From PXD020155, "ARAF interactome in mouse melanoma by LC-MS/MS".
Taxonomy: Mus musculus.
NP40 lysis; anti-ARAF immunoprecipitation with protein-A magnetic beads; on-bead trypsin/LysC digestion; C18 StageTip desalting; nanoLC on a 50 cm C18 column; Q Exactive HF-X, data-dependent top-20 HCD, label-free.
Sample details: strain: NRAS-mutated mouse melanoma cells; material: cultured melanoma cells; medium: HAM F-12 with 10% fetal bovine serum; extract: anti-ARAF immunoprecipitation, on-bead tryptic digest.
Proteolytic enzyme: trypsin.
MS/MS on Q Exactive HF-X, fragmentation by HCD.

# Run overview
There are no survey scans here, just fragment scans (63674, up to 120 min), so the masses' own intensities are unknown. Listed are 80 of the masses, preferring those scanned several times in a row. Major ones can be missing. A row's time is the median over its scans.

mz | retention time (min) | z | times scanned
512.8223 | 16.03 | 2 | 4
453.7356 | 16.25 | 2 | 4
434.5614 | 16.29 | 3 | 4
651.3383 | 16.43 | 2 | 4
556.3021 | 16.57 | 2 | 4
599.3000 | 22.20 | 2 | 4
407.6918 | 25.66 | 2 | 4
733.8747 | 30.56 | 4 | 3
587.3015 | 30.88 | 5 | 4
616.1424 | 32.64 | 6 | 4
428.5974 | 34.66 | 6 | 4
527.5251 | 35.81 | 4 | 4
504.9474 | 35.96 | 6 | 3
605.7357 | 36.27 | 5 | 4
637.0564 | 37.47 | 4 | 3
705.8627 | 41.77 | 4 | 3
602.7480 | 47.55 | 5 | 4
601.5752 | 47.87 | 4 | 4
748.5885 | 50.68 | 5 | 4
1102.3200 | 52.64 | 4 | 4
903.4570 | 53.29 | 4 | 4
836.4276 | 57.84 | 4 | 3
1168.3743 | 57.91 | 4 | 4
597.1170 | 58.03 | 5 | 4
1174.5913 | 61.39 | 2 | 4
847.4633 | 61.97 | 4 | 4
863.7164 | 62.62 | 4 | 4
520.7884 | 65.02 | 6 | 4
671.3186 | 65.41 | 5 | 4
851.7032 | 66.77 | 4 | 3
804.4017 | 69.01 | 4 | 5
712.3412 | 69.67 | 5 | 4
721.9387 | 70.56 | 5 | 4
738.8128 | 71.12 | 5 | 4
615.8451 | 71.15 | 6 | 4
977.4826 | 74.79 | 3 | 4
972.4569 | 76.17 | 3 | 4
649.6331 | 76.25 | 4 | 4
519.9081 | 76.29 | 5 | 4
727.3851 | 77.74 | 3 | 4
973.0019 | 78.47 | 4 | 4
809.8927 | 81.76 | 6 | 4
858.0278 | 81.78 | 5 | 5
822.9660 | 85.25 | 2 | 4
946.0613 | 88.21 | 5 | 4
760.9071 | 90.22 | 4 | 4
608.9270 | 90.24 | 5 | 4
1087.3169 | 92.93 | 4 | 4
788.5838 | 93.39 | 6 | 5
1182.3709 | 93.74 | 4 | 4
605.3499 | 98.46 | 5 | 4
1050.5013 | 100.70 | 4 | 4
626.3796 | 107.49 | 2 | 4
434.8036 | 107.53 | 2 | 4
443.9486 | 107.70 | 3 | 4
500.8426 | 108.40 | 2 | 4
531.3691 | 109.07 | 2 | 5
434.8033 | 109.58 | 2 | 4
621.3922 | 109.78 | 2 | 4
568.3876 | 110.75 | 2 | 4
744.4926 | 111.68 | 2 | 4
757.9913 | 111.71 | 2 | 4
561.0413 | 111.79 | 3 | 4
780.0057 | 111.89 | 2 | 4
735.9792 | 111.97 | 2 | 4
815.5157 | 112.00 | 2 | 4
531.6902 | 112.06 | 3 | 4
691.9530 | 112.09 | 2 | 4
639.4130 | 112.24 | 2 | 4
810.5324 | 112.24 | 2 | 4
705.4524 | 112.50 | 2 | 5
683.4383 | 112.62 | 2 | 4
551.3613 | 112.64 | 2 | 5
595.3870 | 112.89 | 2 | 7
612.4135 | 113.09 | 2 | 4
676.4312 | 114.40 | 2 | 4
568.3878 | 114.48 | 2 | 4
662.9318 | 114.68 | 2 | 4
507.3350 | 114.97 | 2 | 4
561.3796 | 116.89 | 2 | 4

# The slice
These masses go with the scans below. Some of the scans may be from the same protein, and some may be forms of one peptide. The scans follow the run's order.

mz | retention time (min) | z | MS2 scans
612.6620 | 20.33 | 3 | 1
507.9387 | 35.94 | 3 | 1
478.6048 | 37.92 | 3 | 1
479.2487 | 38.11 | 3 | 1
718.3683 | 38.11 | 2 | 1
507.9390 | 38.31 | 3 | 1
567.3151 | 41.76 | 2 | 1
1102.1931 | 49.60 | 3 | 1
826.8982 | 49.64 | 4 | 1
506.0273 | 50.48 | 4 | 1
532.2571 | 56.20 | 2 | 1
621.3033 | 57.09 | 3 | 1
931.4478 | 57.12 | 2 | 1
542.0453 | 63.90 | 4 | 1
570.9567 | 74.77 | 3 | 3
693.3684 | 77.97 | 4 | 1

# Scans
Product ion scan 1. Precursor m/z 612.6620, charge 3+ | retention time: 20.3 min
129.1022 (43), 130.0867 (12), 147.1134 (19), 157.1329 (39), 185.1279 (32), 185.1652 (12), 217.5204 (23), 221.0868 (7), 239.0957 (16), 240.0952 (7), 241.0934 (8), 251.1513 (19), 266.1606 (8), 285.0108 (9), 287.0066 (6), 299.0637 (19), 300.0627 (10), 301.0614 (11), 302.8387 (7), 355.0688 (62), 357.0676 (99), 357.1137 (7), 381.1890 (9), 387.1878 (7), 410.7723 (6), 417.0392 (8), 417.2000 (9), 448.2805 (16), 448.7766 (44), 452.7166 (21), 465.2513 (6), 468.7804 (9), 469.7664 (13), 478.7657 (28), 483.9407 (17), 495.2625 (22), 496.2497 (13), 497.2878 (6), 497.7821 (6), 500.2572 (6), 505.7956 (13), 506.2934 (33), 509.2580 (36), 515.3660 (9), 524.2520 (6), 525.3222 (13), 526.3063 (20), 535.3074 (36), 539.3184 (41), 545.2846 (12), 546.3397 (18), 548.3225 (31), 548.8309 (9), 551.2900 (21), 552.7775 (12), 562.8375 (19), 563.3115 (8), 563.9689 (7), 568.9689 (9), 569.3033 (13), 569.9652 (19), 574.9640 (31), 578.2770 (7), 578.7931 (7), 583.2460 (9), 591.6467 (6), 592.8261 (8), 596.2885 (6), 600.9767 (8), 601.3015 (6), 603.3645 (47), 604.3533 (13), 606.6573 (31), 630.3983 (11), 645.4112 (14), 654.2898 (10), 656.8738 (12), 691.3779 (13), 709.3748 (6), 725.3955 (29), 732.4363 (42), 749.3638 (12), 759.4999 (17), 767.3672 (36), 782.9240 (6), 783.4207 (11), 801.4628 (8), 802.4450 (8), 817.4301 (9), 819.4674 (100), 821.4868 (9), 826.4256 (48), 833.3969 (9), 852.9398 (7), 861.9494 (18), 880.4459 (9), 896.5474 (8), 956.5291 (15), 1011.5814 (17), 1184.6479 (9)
Matched peaks: y1 +K 147.11, y5 546.34, y6 +V 645.41, y7 +S 732.44, y8 +S 819.47, y9 +H 956.53, y9++ 478.77, y10++ +I 535.31, y11 +D 1184.65, y11++ 592.83, y12++ +K 656.87, y13++ +H 725.40, y14++ +D 782.92, y15++ +S 826.43, y15+++ 551.29, y16++ +A 861.95, y16+++ 574.96, b2 +LA 185.13, b4 +SD 387.19, b5 +H 524.25, b7 +KD 767.37, b8 +I 880.45, b9++ +H 509.26, b10++ +S 552.78, b11++ +S 596.29, y1-H2O 129.10, y1-NH3 130.09, y8-H2O 801.46, y8-NH3 802.45, y9-H2O++ 469.77, y10-H2O++ 526.31, y15-H2O++ 817.43, y16-H2O++ 852.94, b7-H2O 749.36, b9-H2O++ 500.26, a2 157.13, a5 496.25, prec-H2O+++ 606.66, int(IH) 251.15, int(HK) 266.16, int(DHK) 381.19, y14++ M+1 783.42
Peptide call: LASDHKDIHSSVSRVGK (secure, 99%)
Protein: E3 ubiquitin-protein ligase RMND5A (Rmnd5a, Q80YQ8) (or a close relative)

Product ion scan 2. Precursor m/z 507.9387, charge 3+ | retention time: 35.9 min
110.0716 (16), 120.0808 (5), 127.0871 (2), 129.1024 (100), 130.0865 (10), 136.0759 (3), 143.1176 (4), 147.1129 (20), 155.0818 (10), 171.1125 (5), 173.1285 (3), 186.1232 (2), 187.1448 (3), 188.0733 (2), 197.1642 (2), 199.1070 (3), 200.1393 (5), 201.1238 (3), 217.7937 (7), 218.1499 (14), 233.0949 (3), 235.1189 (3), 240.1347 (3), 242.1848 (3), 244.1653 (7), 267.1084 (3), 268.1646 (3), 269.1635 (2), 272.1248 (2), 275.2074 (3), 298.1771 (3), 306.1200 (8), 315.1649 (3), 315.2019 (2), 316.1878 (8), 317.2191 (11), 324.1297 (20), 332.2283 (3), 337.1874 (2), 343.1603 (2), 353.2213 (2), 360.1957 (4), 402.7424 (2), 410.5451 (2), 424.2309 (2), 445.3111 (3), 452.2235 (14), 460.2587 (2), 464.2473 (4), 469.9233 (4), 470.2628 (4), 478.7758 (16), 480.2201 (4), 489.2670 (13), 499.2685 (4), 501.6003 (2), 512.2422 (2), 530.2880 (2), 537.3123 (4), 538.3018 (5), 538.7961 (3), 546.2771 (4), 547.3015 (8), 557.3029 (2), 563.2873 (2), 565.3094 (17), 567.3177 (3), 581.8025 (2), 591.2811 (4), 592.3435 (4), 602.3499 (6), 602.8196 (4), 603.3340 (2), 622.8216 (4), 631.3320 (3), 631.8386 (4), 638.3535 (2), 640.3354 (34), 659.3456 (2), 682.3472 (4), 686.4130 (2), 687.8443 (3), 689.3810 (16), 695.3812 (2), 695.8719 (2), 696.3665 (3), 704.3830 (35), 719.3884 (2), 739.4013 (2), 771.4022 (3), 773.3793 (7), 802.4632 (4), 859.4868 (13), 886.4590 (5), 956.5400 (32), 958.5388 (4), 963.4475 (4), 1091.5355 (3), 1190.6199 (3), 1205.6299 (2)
Matched peaks: y1 +K 147.11, y2 +K 275.21, y3 +G 332.23, y4 +I 445.31, y5 +M[Oxidation] 592.34, y6++ +I 353.22, y10++ 567.32, y12++ +EK 695.87, y1-H2O 129.10, y1-NH3 130.09, y3-NH3 315.20, a2 233.09
Peptide call: MEKEGLEIM[Oxidation]IGKK (probable, 90%)
Protein: Ubiquitin carboxyl-terminal hydrolase CYLD (Cyld, Q80TQ2)

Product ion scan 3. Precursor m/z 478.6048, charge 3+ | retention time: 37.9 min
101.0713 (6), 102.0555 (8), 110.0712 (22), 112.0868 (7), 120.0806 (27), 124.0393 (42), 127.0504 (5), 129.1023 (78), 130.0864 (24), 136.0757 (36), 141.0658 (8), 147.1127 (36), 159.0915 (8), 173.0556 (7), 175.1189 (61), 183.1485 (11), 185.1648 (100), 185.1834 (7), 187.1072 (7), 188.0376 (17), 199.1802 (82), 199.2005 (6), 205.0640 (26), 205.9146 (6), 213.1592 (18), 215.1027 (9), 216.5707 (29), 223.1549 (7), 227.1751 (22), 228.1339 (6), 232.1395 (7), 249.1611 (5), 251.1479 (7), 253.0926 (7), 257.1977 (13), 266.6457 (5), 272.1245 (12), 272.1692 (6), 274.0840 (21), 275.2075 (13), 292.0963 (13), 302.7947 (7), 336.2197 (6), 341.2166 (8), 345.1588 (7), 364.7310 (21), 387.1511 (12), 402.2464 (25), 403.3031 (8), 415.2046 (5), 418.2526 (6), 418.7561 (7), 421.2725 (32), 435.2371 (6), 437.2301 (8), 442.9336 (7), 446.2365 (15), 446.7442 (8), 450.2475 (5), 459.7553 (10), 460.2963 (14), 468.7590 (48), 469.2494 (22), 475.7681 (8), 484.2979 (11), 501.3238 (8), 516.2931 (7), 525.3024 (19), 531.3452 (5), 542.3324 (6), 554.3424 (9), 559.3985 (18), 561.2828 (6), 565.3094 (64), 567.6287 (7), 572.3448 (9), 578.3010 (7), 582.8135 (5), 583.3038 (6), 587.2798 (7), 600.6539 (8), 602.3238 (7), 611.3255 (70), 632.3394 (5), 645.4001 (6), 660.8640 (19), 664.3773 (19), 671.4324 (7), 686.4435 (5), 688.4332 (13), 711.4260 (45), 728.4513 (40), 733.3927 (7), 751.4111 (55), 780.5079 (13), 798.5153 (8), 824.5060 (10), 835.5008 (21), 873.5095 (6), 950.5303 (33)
Matched peaks: y1 +K 147.11, y2 +K 275.21, y3 +K 403.30, y6 +EGV 688.43, y7 +F 835.50, y7++ 418.25, y8 +D 950.53, y8++ 475.77, y9++ +V 525.30, y10++ +D 582.81, y11++ +G 611.33, y12++ +V 660.86, b2 +LV 213.16, y1-H2O 129.10, y1-NH3 130.09, y2-H2O 257.20, y9-H2O++ 516.29, y11-H2O++ 602.32, a2 185.16, int(VGD) 272.12, int(GDVD) 387.15, Imm-E 102.06, Imm-F 120.08
Peptide call: LVGDVDFEGVKKK (secure, 99%)
Protein: Bifunctional methylenetetrahydrofolate dehydrogenase/cyclohydrolase, mitochondrial (Mthfd2, P18155)

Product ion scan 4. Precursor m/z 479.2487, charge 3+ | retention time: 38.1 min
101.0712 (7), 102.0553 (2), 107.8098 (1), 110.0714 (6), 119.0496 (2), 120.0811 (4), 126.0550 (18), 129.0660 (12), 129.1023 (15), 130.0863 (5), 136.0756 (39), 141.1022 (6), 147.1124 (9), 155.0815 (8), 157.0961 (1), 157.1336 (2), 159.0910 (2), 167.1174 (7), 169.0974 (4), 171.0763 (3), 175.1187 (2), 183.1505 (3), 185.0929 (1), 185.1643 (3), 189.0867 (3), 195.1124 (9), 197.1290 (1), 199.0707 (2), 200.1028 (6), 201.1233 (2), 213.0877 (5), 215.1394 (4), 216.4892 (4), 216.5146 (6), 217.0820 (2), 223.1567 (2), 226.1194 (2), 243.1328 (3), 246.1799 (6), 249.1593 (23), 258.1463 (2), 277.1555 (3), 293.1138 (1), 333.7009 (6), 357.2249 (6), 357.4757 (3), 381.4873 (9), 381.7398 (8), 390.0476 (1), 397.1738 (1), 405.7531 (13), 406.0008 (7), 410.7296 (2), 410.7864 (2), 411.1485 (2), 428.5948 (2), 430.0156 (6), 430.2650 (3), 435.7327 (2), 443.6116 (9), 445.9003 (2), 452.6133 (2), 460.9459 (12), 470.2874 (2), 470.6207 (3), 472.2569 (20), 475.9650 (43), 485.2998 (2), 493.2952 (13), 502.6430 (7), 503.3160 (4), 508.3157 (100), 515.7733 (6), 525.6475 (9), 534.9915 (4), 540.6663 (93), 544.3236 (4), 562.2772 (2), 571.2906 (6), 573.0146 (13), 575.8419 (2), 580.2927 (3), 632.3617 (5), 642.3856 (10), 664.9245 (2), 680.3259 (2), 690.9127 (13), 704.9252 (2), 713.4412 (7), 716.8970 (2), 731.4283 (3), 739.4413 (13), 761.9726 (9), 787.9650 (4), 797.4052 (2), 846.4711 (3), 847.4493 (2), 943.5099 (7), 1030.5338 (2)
Matched peaks: y1 +K 147.11, y2 +V 246.18, y4 +KE 503.32, y5 +E 632.36, y6 +V 731.43, y8 +PD 943.51, y8++ 472.26, y9 +S 1030.53, y9++ 515.77, y10++ +E 580.29, b2 +YI 277.16, y1-H2O 129.10, y1-NH3 130.09, y4-H2O 485.30, y10-H2O++ 571.29, a2 249.16, Imm-E 102.06, Imm-Y 136.08
Peptide call: YIESPDVEKEVK (secure, 99%)
Protein: Transcription initiation factor TFIID subunit 7 (Taf7, Q9R1C0)

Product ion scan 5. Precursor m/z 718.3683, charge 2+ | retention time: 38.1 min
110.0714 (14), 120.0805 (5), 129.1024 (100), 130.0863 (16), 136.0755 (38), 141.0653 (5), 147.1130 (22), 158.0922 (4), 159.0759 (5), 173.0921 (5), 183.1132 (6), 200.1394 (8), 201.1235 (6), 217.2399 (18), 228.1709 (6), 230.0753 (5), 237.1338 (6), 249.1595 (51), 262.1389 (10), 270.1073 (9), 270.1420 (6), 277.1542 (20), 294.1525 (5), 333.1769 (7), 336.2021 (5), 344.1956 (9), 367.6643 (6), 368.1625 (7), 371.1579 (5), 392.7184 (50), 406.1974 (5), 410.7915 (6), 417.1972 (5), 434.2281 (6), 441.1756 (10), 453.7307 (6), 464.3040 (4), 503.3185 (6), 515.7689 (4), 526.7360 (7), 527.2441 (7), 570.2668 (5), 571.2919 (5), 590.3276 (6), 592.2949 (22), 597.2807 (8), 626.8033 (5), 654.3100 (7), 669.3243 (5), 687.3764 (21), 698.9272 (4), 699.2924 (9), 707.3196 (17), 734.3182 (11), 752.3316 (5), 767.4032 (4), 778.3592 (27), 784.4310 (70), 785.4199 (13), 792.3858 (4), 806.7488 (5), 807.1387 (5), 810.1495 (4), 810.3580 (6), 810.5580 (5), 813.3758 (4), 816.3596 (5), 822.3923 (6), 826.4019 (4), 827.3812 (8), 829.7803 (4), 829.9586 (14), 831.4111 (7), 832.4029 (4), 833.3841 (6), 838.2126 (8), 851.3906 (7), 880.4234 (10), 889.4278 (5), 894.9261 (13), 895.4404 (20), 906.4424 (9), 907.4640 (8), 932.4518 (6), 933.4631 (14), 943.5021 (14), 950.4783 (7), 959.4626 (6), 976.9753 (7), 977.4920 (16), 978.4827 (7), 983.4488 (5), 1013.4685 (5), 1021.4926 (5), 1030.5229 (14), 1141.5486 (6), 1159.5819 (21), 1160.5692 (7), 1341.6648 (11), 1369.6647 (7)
The same neutral mass as scan 4, at another charge and at about the same time. Recurring here: scan 4's b2, y1, y4, y8, y9 and y9++.
Matched peaks: y1 +K 147.11, y4 +KEV 503.32, y8 943.50, y9 +S 1030.52, y9++ 515.77, y10 +E 1159.58, b2 +YI 277.15, b3 +E 406.20, y1-H2O 129.10, y1-NH3 130.09, y2-H2O 228.17, y10-H2O++ 571.29, a2 249.16, Imm-Y 136.08
Peptide call: YIESPDVEKEVK (probable, 90%)
Protein: Transcription initiation factor TFIID subunit 7 (Taf7, Q9R1C0)

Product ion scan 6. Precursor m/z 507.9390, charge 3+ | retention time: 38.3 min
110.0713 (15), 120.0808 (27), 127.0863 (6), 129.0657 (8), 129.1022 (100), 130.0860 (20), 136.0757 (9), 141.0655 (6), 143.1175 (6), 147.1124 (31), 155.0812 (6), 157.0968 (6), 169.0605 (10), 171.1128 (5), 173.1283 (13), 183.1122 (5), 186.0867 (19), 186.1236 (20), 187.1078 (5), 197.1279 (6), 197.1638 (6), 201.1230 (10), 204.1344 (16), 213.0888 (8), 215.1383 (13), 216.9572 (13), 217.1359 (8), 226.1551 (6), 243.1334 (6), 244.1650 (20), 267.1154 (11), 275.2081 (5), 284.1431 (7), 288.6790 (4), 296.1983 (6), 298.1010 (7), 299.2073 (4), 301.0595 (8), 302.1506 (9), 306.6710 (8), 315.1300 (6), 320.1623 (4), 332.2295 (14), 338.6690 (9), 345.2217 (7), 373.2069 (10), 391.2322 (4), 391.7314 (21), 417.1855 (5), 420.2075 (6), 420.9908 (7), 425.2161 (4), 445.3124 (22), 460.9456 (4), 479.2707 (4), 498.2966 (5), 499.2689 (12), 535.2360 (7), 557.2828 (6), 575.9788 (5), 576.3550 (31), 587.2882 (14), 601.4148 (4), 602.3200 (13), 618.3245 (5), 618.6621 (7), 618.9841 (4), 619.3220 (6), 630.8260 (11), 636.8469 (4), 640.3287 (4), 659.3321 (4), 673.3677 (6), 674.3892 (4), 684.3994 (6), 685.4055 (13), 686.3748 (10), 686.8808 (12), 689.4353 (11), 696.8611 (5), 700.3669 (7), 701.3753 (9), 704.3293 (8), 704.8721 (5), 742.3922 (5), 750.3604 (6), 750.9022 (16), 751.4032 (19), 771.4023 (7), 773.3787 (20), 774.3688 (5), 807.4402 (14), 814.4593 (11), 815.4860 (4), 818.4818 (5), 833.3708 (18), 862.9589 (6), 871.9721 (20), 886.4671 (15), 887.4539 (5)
Same precursor as scan 2, but 2 min later. A modification may sit on another residue here, which would move the fragments between the two sites. Recurring here: that scan's y1, y2, y3 and y4.
Matched peaks: y1 +K 147.11, y2 +K 275.21, y3 +G 332.23, y4 +I 445.31, y5 +M 576.36, y5++ 288.68, y6 +I 689.44, y6++ 345.22, y7 +E 818.48, b6 704.33, b7 +E 833.37, b7++ 417.19, y1-H2O 129.10, y1-NH3 130.09, b2-CH4SO 213.09, b6-CH4SO 640.33, b10-NH3++ 587.29
Peptide call: M[Oxidation]EKEGLEIMIGKK (secure, 99%)
Protein: Ubiquitin carboxyl-terminal hydrolase CYLD (Cyld, Q80TQ2)

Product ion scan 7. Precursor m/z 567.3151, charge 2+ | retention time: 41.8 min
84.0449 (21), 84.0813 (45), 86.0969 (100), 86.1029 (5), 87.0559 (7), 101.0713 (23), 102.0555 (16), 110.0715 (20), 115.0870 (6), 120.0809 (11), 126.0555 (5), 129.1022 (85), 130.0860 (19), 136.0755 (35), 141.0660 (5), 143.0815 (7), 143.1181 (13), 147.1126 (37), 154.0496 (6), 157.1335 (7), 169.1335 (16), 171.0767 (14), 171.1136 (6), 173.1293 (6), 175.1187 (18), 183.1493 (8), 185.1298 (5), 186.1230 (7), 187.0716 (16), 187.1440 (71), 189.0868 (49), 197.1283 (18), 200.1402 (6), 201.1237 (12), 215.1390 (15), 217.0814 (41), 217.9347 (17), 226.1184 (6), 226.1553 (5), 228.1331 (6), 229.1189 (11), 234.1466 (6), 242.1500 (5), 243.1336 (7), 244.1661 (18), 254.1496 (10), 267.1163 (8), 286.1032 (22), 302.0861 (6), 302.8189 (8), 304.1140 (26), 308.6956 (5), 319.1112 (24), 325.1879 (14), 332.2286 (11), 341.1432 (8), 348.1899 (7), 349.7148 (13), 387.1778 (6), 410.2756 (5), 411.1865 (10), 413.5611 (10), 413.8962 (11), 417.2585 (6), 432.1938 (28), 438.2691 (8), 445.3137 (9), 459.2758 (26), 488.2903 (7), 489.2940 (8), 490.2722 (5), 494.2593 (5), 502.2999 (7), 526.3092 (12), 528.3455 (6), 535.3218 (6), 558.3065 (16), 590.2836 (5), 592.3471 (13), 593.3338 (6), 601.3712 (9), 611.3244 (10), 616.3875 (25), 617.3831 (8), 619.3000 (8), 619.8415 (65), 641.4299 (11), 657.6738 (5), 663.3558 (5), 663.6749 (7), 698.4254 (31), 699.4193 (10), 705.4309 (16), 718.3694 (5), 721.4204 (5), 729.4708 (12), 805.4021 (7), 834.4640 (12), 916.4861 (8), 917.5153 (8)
Against scan 2, the neutral mass is about 388.18 Da lighter. The peaks in common include that scan's y1, y3, y4 and y5.
Matched peaks: y1 +K 147.11, y3 +GK 332.23, y4 +I 445.31, y5 +M[Oxidation] 592.35, y6 +I 705.43, y7 +E 834.46, b2 +EG 187.07, b9++ 494.26, y1-H2O 129.10, y1-NH3 130.09, y5-CH4SO 528.35, y6-CH4SO 641.43, b4-H2O 411.19, a1 102.06, prec-H2O++ 558.31, Imm-E-H2O 84.04, Imm-K-NH3 84.08, Imm-L/I 86.10
Peptide call: EGLEIM[Oxidation]IGKK (secure, 99%)
Protein: Ubiquitin carboxyl-terminal hydrolase CYLD (Cyld, Q80TQ2)

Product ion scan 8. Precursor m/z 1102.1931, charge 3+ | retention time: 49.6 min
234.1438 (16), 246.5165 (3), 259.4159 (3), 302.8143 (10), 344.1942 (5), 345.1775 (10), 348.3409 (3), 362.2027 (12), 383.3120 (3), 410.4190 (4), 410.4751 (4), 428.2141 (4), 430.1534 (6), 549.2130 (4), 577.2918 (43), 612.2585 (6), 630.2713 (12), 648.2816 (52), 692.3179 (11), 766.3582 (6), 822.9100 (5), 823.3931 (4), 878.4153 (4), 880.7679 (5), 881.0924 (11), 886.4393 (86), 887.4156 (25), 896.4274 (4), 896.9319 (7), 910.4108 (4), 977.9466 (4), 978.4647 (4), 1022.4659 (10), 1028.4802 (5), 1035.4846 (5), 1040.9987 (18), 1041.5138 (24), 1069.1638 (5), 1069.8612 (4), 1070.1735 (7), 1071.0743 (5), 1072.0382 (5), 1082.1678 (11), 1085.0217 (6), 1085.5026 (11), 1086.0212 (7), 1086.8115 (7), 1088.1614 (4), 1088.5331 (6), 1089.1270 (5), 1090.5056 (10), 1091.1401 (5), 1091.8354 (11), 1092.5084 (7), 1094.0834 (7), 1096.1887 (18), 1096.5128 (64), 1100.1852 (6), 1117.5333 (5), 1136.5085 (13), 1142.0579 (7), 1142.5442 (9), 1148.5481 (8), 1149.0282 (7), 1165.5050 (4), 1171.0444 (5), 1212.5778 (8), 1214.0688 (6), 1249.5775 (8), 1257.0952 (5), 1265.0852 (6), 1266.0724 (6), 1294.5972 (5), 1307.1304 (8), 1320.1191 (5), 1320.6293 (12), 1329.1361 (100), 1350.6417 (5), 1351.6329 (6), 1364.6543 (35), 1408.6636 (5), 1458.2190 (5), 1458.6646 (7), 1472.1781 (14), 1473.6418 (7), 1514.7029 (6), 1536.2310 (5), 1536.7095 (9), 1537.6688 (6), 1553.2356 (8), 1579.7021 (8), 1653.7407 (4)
Matched peaks: y2 +SK 234.14, y3 +Q 362.20, y5 +SQ 577.29, y6 +D 692.32, y8 +SV 878.42, y10 +GS 1022.47, y11 +N 1136.51, y12 +L 1249.58, y13 +T 1350.64, y24++ 1329.14, y29+++ 1035.48, y30+++ +T 1069.16, b4 345.18, b7 +TSD 648.28, b15++ 766.36, b16++ +L 822.91, b17++ +F 896.43, b19++ +YT 1028.48, b20++ +L 1085.02, b21++ +N 1142.06, b23++ +GS 1214.07, b25++ +SV 1307.13, b26++ +D 1364.65, b28++ +SQ 1472.18, b29++ +Q 1536.23, y3-H2O 344.19, y24-H2O++ 1320.12, y24-NH3++ 1320.63, b5-H2O 428.21, b7-H2O 630.27, b15-NH3 1514.70, b17-H2O++ 887.42, prec-H2O+++ 1096.19, prec-NH3+++ 1096.51, b17++ M+1 896.93
Peptide call: VTGSTSDPGSRNRSELFYTLNGSSVDSQQSK (probable, 90%)
Protein: Ubiquitin carboxyl-terminal hydrolase CYLD (Cyld, Q80TQ2)

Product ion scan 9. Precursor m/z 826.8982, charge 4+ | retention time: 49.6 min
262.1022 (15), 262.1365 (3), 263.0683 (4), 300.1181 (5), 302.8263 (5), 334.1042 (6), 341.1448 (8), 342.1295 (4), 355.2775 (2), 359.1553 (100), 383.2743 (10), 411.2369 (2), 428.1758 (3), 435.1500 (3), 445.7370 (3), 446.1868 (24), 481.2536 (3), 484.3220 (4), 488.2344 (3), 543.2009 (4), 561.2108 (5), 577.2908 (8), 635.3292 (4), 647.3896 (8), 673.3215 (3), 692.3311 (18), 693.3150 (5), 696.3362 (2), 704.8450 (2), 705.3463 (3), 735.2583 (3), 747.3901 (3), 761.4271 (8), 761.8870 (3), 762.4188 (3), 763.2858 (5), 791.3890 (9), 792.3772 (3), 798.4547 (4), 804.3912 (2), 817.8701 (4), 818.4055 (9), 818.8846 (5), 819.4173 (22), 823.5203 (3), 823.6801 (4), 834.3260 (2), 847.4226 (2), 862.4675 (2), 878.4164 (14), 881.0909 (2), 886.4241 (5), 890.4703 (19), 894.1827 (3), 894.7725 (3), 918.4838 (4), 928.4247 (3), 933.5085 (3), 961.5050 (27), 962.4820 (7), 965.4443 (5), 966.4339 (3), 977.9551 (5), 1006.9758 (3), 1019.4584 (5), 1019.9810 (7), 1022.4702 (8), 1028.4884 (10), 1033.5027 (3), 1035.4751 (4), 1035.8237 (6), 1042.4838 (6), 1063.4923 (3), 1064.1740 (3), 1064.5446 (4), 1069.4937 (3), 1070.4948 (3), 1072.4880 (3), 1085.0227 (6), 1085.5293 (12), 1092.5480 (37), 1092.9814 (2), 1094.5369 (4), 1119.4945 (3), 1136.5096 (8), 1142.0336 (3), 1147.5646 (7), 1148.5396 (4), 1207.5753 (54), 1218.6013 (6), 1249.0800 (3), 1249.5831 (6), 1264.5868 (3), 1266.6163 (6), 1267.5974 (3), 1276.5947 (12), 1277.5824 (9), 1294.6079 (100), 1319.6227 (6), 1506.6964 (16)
Same neutral mass as scan 8, at another charge and at about the same time. Recurring here: scan 8's b21++, y5, y6, y8, y10, y11, y12 and y29+++.
Matched peaks: y5 577.29, y6 +D 692.33, y7 +V 791.39, y8 +S 878.42, y9 +S 965.44, y10 +G 1022.47, y11 +N 1136.51, y12 +L 1249.58, y24+++ 886.42, y29+++ 1035.48, b18++ 977.96, b19++ +T 1028.49, b20++ +L 1085.02, b21++ +N 1142.03, y11-NH3 1119.49, b14-NH3++ 693.32, b19-H2O++ 1019.46, b19-NH3++ 1019.98, b24-NH3++ 1249.08, b20++ M+1 1085.53
Peptide call: VTGSTSDPGSRNRSELFYTLNGSSVDSQQSK (probable, 90%)
Protein: Ubiquitin carboxyl-terminal hydrolase CYLD (Cyld, Q80TQ2)
Further peaks fit a co-eluting peptide: RIITYNEAMDSPDQ, charge 2, m/z 826.88; its peaks: y2 262.10, y3 359.16, b3 383.27, y4 446.19, b4 484.32, y5 561.21, b6 761.43, y7 763.29, b7 890.47, b8 961.51, b9 1092.55, b10 1207.58, b11 1294.61

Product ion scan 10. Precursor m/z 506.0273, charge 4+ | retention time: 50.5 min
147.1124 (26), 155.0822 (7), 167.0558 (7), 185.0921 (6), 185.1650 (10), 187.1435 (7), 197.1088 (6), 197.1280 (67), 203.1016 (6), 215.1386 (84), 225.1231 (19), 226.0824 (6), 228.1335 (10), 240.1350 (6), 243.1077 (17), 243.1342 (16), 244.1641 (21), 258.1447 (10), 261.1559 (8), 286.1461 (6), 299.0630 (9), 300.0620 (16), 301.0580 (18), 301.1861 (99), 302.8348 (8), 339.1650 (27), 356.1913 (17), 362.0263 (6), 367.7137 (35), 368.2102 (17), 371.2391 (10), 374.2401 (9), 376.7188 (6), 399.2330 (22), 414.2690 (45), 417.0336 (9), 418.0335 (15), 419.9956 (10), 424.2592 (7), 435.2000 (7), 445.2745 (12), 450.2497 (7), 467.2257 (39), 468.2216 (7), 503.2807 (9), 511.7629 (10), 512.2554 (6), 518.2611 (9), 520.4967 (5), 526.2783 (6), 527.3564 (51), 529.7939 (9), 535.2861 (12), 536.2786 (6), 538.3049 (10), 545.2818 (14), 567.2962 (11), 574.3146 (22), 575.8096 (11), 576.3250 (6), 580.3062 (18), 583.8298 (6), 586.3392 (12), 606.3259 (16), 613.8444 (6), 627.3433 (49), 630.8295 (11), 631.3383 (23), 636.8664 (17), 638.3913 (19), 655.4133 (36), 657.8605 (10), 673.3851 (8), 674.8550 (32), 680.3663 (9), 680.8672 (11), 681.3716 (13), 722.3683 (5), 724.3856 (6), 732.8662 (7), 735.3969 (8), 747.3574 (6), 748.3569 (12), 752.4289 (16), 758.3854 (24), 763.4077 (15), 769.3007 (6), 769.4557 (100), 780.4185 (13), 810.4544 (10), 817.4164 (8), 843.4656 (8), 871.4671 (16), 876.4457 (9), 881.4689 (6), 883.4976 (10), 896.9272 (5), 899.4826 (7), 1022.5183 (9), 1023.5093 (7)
Matched peaks: y1 +K 147.11, y4 +GIQ 445.27, y5 +E 574.31, y6 +V 673.39, y7 +H 810.45, y9 +PD 1022.52, y9++ 511.76, y10++ +K 575.81, b2 +RE 286.15, b3 +I 399.23, b5 +ID 627.34, b6 +M 758.39, b7 +I 871.47, b10++ +KPD 606.33, b11++ +H 674.86, b12++ +V 724.39, b13+++ +E 526.28, b14++ +G 817.42, b14+++ 545.28, y2-NH3 258.14, y10-NH3++ 567.30, a3 371.24
Peptide call: REIIDMIKPDHVEGIQK (secure, 99%)
Protein: Kinectin (Ktn1, Q61595)
Further peaks fit a co-eluting peptide: ELNQLLGPK, charge 2, m/z 506.30; its peaks: b2 243.13, y2 244.16, y3 301.19, y4 414.27, y5 527.36, y6 655.41, y7 769.46

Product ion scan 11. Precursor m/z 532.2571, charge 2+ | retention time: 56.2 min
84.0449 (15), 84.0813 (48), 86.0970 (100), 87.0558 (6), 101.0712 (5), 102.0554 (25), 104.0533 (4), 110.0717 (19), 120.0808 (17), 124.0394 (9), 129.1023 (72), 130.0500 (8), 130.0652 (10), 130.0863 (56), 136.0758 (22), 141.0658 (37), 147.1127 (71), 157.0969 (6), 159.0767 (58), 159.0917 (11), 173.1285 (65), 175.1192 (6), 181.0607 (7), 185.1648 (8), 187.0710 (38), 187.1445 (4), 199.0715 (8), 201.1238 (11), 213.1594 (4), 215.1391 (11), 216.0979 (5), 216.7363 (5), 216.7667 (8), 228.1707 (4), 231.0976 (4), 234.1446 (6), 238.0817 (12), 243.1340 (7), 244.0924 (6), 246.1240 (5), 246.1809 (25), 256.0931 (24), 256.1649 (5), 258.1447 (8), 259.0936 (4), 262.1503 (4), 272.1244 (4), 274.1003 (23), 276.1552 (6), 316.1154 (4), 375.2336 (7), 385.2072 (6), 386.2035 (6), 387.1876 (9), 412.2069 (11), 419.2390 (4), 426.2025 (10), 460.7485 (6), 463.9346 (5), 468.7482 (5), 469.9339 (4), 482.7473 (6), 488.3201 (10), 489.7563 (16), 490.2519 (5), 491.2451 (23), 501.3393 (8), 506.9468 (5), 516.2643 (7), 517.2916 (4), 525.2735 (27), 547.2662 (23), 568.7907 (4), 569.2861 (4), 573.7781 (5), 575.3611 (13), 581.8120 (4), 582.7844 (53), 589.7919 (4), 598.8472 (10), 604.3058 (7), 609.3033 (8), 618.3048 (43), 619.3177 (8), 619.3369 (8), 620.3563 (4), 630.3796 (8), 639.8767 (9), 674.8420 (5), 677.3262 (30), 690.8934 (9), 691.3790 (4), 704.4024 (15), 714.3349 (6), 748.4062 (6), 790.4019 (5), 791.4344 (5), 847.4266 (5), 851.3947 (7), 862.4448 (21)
Matched peaks: y1 +K 147.11, y2 +E 276.16, y4 +SQ 491.25, y4++ 246.12, y5 +W 677.33, y6 +L 790.40, y7 +G 847.43, b1 +[Acetyl]-S 130.05, b3 +SG 274.10, b4 +L 387.19, y1-H2O 129.10, y1-NH3 130.09, y2-H2O 258.14, y3-H2O 386.20, b2-H2O 199.07, b3-H2O 256.09, a1 102.06, Imm-E-H2O 84.04, Imm-K-NH3 84.08, Imm-L/I 86.10, Imm-Q 101.07, Imm-W 159.09
Peptide call: [Acetyl]-SSGLWSQEK (secure, 99%)
Protein: Ubiquitin carboxyl-terminal hydrolase CYLD (Cyld, Q80TQ2)
Further peaks fit a co-eluting peptide: SINEMLLSR, charge 2, m/z 531.78; its peaks: y1 175.12, b2 201.12, y2 262.15, y3 375.23, y4 488.32, y6 748.41, y7 862.44

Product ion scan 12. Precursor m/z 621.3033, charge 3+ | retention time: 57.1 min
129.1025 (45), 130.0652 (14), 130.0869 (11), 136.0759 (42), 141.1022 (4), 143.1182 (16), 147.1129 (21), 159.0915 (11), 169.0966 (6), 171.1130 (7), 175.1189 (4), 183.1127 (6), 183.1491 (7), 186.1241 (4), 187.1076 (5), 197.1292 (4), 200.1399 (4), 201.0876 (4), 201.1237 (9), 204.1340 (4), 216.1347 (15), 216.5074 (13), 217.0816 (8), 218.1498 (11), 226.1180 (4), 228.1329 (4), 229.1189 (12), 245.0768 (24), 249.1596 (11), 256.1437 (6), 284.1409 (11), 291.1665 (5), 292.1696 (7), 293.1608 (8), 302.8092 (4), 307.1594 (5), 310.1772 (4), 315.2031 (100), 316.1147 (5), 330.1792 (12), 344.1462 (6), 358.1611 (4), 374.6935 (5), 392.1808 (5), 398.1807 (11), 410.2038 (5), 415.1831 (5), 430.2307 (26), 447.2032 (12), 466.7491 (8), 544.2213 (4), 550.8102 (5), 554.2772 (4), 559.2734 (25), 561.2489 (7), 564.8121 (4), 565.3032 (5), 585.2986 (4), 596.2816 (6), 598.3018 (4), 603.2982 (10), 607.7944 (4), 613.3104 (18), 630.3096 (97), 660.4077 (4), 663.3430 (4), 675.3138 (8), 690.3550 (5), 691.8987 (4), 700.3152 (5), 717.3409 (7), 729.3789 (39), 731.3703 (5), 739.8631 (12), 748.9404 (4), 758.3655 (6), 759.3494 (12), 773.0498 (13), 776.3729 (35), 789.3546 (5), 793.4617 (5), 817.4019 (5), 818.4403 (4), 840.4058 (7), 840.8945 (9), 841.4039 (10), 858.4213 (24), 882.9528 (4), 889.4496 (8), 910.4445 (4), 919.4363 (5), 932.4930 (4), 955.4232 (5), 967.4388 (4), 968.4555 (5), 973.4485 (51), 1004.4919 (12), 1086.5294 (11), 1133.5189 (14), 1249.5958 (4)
Matched peaks: y1 +K 147.11, y2 +A 218.15, y3 +P 315.20, y4 +D 430.23, y5 +E 559.27, y6 +A 630.31, y7 +V 729.38, y8 +E 858.42, y9 +D 973.45, y10 +I 1086.53, y11 +Y 1249.60, b2 +SK 216.13, b3 +N 330.18, b5 +PW 613.31, b5++ 307.16, b6 +Y 776.37, b7 +I 889.45, b8 +D 1004.49, b9 +E 1133.52, y1-H2O 129.10, y1-NH3 130.09, y2-H2O 200.14, y2-NH3 201.12, y8-H2O 840.41, b4-NH3 410.20, b5-NH3 596.28, b6-H2O 758.37, b6-NH3 759.35, b10-H2O++ 607.79, int(PA-CO) 141.10, int(VA-CO) 143.12, int(PA) 169.10, int(VA) 171.11, int(AE) 201.09, int(DE-CO) 217.08, int(ID) 229.12, int(DE) 245.08, int(PW-CO) 256.14, int(PW) 284.14, int(AED) 316.11, int(DEV) 344.15, int(IDE) 358.16, int(YID) 392.18, int(NPW) 398.18, int(DEVA) 415.18, int(PWY) 447.20, int(NPWY) 561.25, int(PWYID) 675.31, Imm-Y 136.08, Imm-W 159.09
Peptide call: SKNPWYIDEVAEDPAK (secure, 99%)
Protein: Ubiquitin carboxyl-terminal hydrolase CYLD (Cyld, Q80TQ2)

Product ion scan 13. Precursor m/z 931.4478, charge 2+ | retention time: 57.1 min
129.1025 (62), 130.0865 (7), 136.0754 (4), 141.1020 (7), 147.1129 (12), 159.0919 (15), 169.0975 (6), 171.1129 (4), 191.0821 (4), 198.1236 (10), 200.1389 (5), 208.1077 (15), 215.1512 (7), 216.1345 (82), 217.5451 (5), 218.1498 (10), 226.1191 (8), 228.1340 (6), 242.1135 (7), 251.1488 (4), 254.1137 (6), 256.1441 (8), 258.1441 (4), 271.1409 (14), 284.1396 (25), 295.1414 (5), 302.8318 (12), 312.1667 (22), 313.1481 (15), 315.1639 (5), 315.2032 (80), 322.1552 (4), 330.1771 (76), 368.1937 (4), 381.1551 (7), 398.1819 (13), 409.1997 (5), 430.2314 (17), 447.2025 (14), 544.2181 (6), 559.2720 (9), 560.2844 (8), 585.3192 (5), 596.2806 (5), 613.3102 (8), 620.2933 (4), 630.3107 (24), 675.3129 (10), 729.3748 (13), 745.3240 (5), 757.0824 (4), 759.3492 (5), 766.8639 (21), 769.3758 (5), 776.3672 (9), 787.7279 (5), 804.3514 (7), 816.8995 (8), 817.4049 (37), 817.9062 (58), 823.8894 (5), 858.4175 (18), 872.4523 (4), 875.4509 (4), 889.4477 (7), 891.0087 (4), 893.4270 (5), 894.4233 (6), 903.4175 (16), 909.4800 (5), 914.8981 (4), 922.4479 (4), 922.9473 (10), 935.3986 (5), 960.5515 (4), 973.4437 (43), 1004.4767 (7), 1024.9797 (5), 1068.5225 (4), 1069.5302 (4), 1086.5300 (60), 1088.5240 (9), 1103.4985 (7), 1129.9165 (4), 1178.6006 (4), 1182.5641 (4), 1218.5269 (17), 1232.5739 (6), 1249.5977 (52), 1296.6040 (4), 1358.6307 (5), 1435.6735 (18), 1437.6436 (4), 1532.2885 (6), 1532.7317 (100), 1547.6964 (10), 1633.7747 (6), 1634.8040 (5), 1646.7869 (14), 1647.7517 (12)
Same neutral mass as scan 12, in a different charge state and at about the same time. The peaks in common include scan 12's y4, y5, y6, y7, y8, y9, y10 and y11.
Matched peaks: y1 +K 147.11, y2 +A 218.15, y3 +P 315.20, y4 +D 430.23, y5 +E 559.27, y6 +A 630.31, y7 +V 729.37, y8 +E 858.42, y9 +D 973.44, y10 +I 1086.53, y11 +Y 1249.60, y12 +W 1435.67, y13 +P 1532.73, y13++ 766.86, y14 +N 1646.79, y14++ 823.89, b2 +SK 216.13, b3 +N 330.18, b5 +PW 613.31, b6 +Y 776.37, b7 +I 889.45, b8 +D 1004.48, b10 +EV 1232.57, b13 +AED 1547.70, y1-H2O 129.10, y1-NH3 130.09, y2-H2O 200.14, y10-H2O 1068.52, b2-H2O 198.12, b3-H2O 312.17, b3-NH3 313.15, b5-NH3 596.28, b6-NH3 759.35, prec-H2O++ 922.45, prec-NH3++ 922.95, int(PA-CO) 141.10, int(PA) 169.10, int(VA) 171.11, int(PW-CO) 256.14, int(PW) 284.14, int(NPW) 398.18, int(PWY) 447.20, int(PWYI) 560.28, int(PWYID) 675.31, int(PWYIDE) 804.35, Imm-Y 136.08, Imm-W 159.09, y10-H2O M+1 1069.53
Peptide call: SKNPWYIDEVAEDPAK (secure, 99%)
Protein: Ubiquitin carboxyl-terminal hydrolase CYLD (Cyld, Q80TQ2)

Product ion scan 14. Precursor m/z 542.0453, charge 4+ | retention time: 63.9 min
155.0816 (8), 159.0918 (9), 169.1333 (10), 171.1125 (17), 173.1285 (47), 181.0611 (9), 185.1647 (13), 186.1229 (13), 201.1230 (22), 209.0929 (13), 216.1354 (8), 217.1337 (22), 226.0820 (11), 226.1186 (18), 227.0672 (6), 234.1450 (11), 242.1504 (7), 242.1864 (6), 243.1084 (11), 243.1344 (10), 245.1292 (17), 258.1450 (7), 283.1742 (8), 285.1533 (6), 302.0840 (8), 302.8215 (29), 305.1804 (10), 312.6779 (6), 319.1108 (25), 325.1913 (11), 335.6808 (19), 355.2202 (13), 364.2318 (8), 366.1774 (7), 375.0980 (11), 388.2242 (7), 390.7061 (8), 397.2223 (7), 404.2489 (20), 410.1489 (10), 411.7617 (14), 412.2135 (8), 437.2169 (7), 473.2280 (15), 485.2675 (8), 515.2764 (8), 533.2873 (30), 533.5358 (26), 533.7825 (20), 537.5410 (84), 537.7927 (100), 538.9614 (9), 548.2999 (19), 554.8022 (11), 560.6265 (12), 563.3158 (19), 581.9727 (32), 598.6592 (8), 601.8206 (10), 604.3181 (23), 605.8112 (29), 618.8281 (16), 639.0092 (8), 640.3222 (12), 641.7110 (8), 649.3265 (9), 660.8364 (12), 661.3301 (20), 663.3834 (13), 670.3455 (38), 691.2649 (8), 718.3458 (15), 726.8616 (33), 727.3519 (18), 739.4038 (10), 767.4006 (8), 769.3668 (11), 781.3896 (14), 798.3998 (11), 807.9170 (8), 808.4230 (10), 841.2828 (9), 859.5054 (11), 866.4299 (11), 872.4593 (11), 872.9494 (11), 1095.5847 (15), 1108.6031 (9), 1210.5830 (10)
Matched peaks: y2 +SK 234.15, y3 +A 305.18, y4 +V 404.25, y5 +E 533.29, y6 +H 670.35, y6++ 335.68, y7 +Q 798.40, y11++ 649.33, y2-H2O 216.14, y5-H2O 515.28, y5-H2O++ 258.15, y7-NH3 781.39, y7-H2O++ 390.71, y11-H2O++ 640.32, b2-H2O 227.07, b5-H2O++ 312.68, b9-H2O 1108.60, b9-H2O++ 554.80, b10-H2O++ 618.83, b12-H2O++ 739.40, b13-NH3++ 808.42, b14-H2O++ 872.46, b14-NH3++ 872.95, prec-H2O++++ 537.54, prec-NH3++++ 537.79, int(HEV) 366.18
Peptide call: EDKIRLLEEQLQHEVASK (probable, 90%)
Protein: a variant or close relative of Kinectin (Ktn1, Q61595)

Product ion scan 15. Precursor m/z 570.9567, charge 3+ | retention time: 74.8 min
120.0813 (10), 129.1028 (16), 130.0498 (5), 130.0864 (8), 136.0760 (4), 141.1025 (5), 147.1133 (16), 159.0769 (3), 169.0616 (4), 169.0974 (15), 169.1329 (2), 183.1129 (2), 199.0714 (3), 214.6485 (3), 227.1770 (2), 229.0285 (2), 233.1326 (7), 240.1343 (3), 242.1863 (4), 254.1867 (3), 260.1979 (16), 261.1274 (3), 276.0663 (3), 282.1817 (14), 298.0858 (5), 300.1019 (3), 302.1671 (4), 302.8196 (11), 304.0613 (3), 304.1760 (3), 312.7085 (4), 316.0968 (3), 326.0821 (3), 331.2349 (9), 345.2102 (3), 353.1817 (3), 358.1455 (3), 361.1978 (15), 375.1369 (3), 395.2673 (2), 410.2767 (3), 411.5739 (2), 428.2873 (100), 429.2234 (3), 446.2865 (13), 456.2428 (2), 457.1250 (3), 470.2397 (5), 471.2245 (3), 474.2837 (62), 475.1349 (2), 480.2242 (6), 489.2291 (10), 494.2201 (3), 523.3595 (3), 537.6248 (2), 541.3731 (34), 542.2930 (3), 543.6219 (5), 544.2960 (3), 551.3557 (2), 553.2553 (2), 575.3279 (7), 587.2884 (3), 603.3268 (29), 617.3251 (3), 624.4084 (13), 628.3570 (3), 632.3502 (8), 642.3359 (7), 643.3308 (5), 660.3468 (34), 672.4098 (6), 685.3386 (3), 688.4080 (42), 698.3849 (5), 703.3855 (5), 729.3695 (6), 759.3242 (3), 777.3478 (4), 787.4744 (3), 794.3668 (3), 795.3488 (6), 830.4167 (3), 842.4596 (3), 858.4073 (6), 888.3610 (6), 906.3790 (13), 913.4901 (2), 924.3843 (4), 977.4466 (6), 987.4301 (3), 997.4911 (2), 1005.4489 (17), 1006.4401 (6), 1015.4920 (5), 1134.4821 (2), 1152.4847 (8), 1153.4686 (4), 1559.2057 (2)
Matched peaks: no ion series assigned
Peptide call: unassigned

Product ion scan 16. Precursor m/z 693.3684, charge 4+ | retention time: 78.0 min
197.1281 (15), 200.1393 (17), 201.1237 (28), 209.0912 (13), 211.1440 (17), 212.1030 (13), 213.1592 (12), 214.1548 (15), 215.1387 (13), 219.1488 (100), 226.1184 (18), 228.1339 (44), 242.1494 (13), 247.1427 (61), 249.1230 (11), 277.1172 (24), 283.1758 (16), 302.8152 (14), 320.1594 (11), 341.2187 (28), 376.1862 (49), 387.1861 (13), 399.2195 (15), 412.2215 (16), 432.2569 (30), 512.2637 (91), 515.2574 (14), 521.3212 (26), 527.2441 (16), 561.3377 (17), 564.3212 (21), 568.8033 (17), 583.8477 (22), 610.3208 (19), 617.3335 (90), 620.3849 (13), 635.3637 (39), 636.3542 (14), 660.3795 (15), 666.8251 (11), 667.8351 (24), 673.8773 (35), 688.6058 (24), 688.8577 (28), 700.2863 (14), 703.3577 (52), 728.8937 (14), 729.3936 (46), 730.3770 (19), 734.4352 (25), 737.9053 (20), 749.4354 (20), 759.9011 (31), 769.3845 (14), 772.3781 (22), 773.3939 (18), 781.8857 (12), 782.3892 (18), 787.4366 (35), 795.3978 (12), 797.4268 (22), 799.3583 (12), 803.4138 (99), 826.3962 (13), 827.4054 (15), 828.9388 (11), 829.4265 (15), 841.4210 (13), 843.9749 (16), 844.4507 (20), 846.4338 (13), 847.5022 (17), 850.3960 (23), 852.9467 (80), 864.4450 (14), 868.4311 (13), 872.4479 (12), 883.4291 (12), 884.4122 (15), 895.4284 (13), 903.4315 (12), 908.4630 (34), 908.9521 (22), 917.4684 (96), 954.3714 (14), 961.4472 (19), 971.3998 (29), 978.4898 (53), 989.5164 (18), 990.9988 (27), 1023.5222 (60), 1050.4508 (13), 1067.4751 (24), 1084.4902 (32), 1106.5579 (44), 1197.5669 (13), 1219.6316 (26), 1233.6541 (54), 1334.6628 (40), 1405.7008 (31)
Matched peaks: y3 +ERK 432.26, y6 +HID 797.43, y6++ 399.22, y8 +PE 1023.52, y8++ 512.26, y9++ +L 568.80, y10 +P 1233.65, y10++ 617.33, y11++ +L 673.88, y12++ +Q 737.91, y13++ +V 787.44, y14++ +L 843.97, b2 +LN 228.13, b6 700.29, b7 +V 799.36, b9 +DG 971.40, b10 +L 1084.49, b11 +L 1197.57, y7-H2O 908.46, y12-H2O++ 728.89, y12-NH3++ 729.39, b9-NH3 954.37, b10-NH3 1067.48, a2 200.14, prec-H2O++++ 688.86, int(LVQ) 341.22
Peptide call: LNNDENVDGLLVQLPLPEHIDERK (probable, 90%)
Protein: Bifunctional methylenetetrahydrofolate dehydrogenase/cyclohydrolase, mitochondrial (Mthfd2, P18155)

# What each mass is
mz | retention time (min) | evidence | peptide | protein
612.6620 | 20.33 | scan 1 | LASDHKDIHSSVSRVGK | Rmnd5a (or a close relative)
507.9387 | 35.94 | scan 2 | MEKEGLEIM[Oxidation]IGKK | Cyld
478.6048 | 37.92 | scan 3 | LVGDVDFEGVKKK | Mthfd2
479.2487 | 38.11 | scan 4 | YIESPDVEKEVK | Taf7
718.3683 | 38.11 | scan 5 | YIESPDVEKEVK | Taf7
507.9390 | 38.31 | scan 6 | M[Oxidation]EKEGLEIMIGKK | Cyld
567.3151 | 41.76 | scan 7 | EGLEIM[Oxidation]IGKK | Cyld
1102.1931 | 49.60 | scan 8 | VTGSTSDPGSRNRSELFYTLNGSSVDSQQSK | Cyld
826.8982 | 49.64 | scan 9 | VTGSTSDPGSRNRSELFYTLNGSSVDSQQSK | Cyld
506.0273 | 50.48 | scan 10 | REIIDMIKPDHVEGIQK | Ktn1
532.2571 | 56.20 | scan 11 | [Acetyl]-SSGLWSQEK | Cyld
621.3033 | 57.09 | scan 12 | SKNPWYIDEVAEDPAK | Cyld
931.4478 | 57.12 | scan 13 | SKNPWYIDEVAEDPAK | Cyld
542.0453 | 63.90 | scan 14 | EDKIRLLEEQLQHEVASK | a variant or close relative of Ktn1
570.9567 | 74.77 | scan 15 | unknown | -
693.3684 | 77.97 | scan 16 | LNNDENVDGLLVQLPLPEHIDERK | Mthfd2

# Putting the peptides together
- Scans 2, 6, 7, 8, 9, 11, 12 and 13: 5 peptides of Ubiquitin carboxyl-terminal hydrolase CYLD (Cyld, Q80TQ2). These scans cover residues 2-10, 336-382 and 575-587 of its 952 residues.
- Scans 3 and 16: 2 peptides of Bifunctional methylenetetrahydrofolate dehydrogenase/cyclohydrolase, mitochondrial (Mthfd2, P18155). These scans cover residues 120-143 and 289-301 of its 350 residues.
- Scans 10 and 14: 2 peptides of Kinectin (Ktn1, Q61595) or of its close relatives.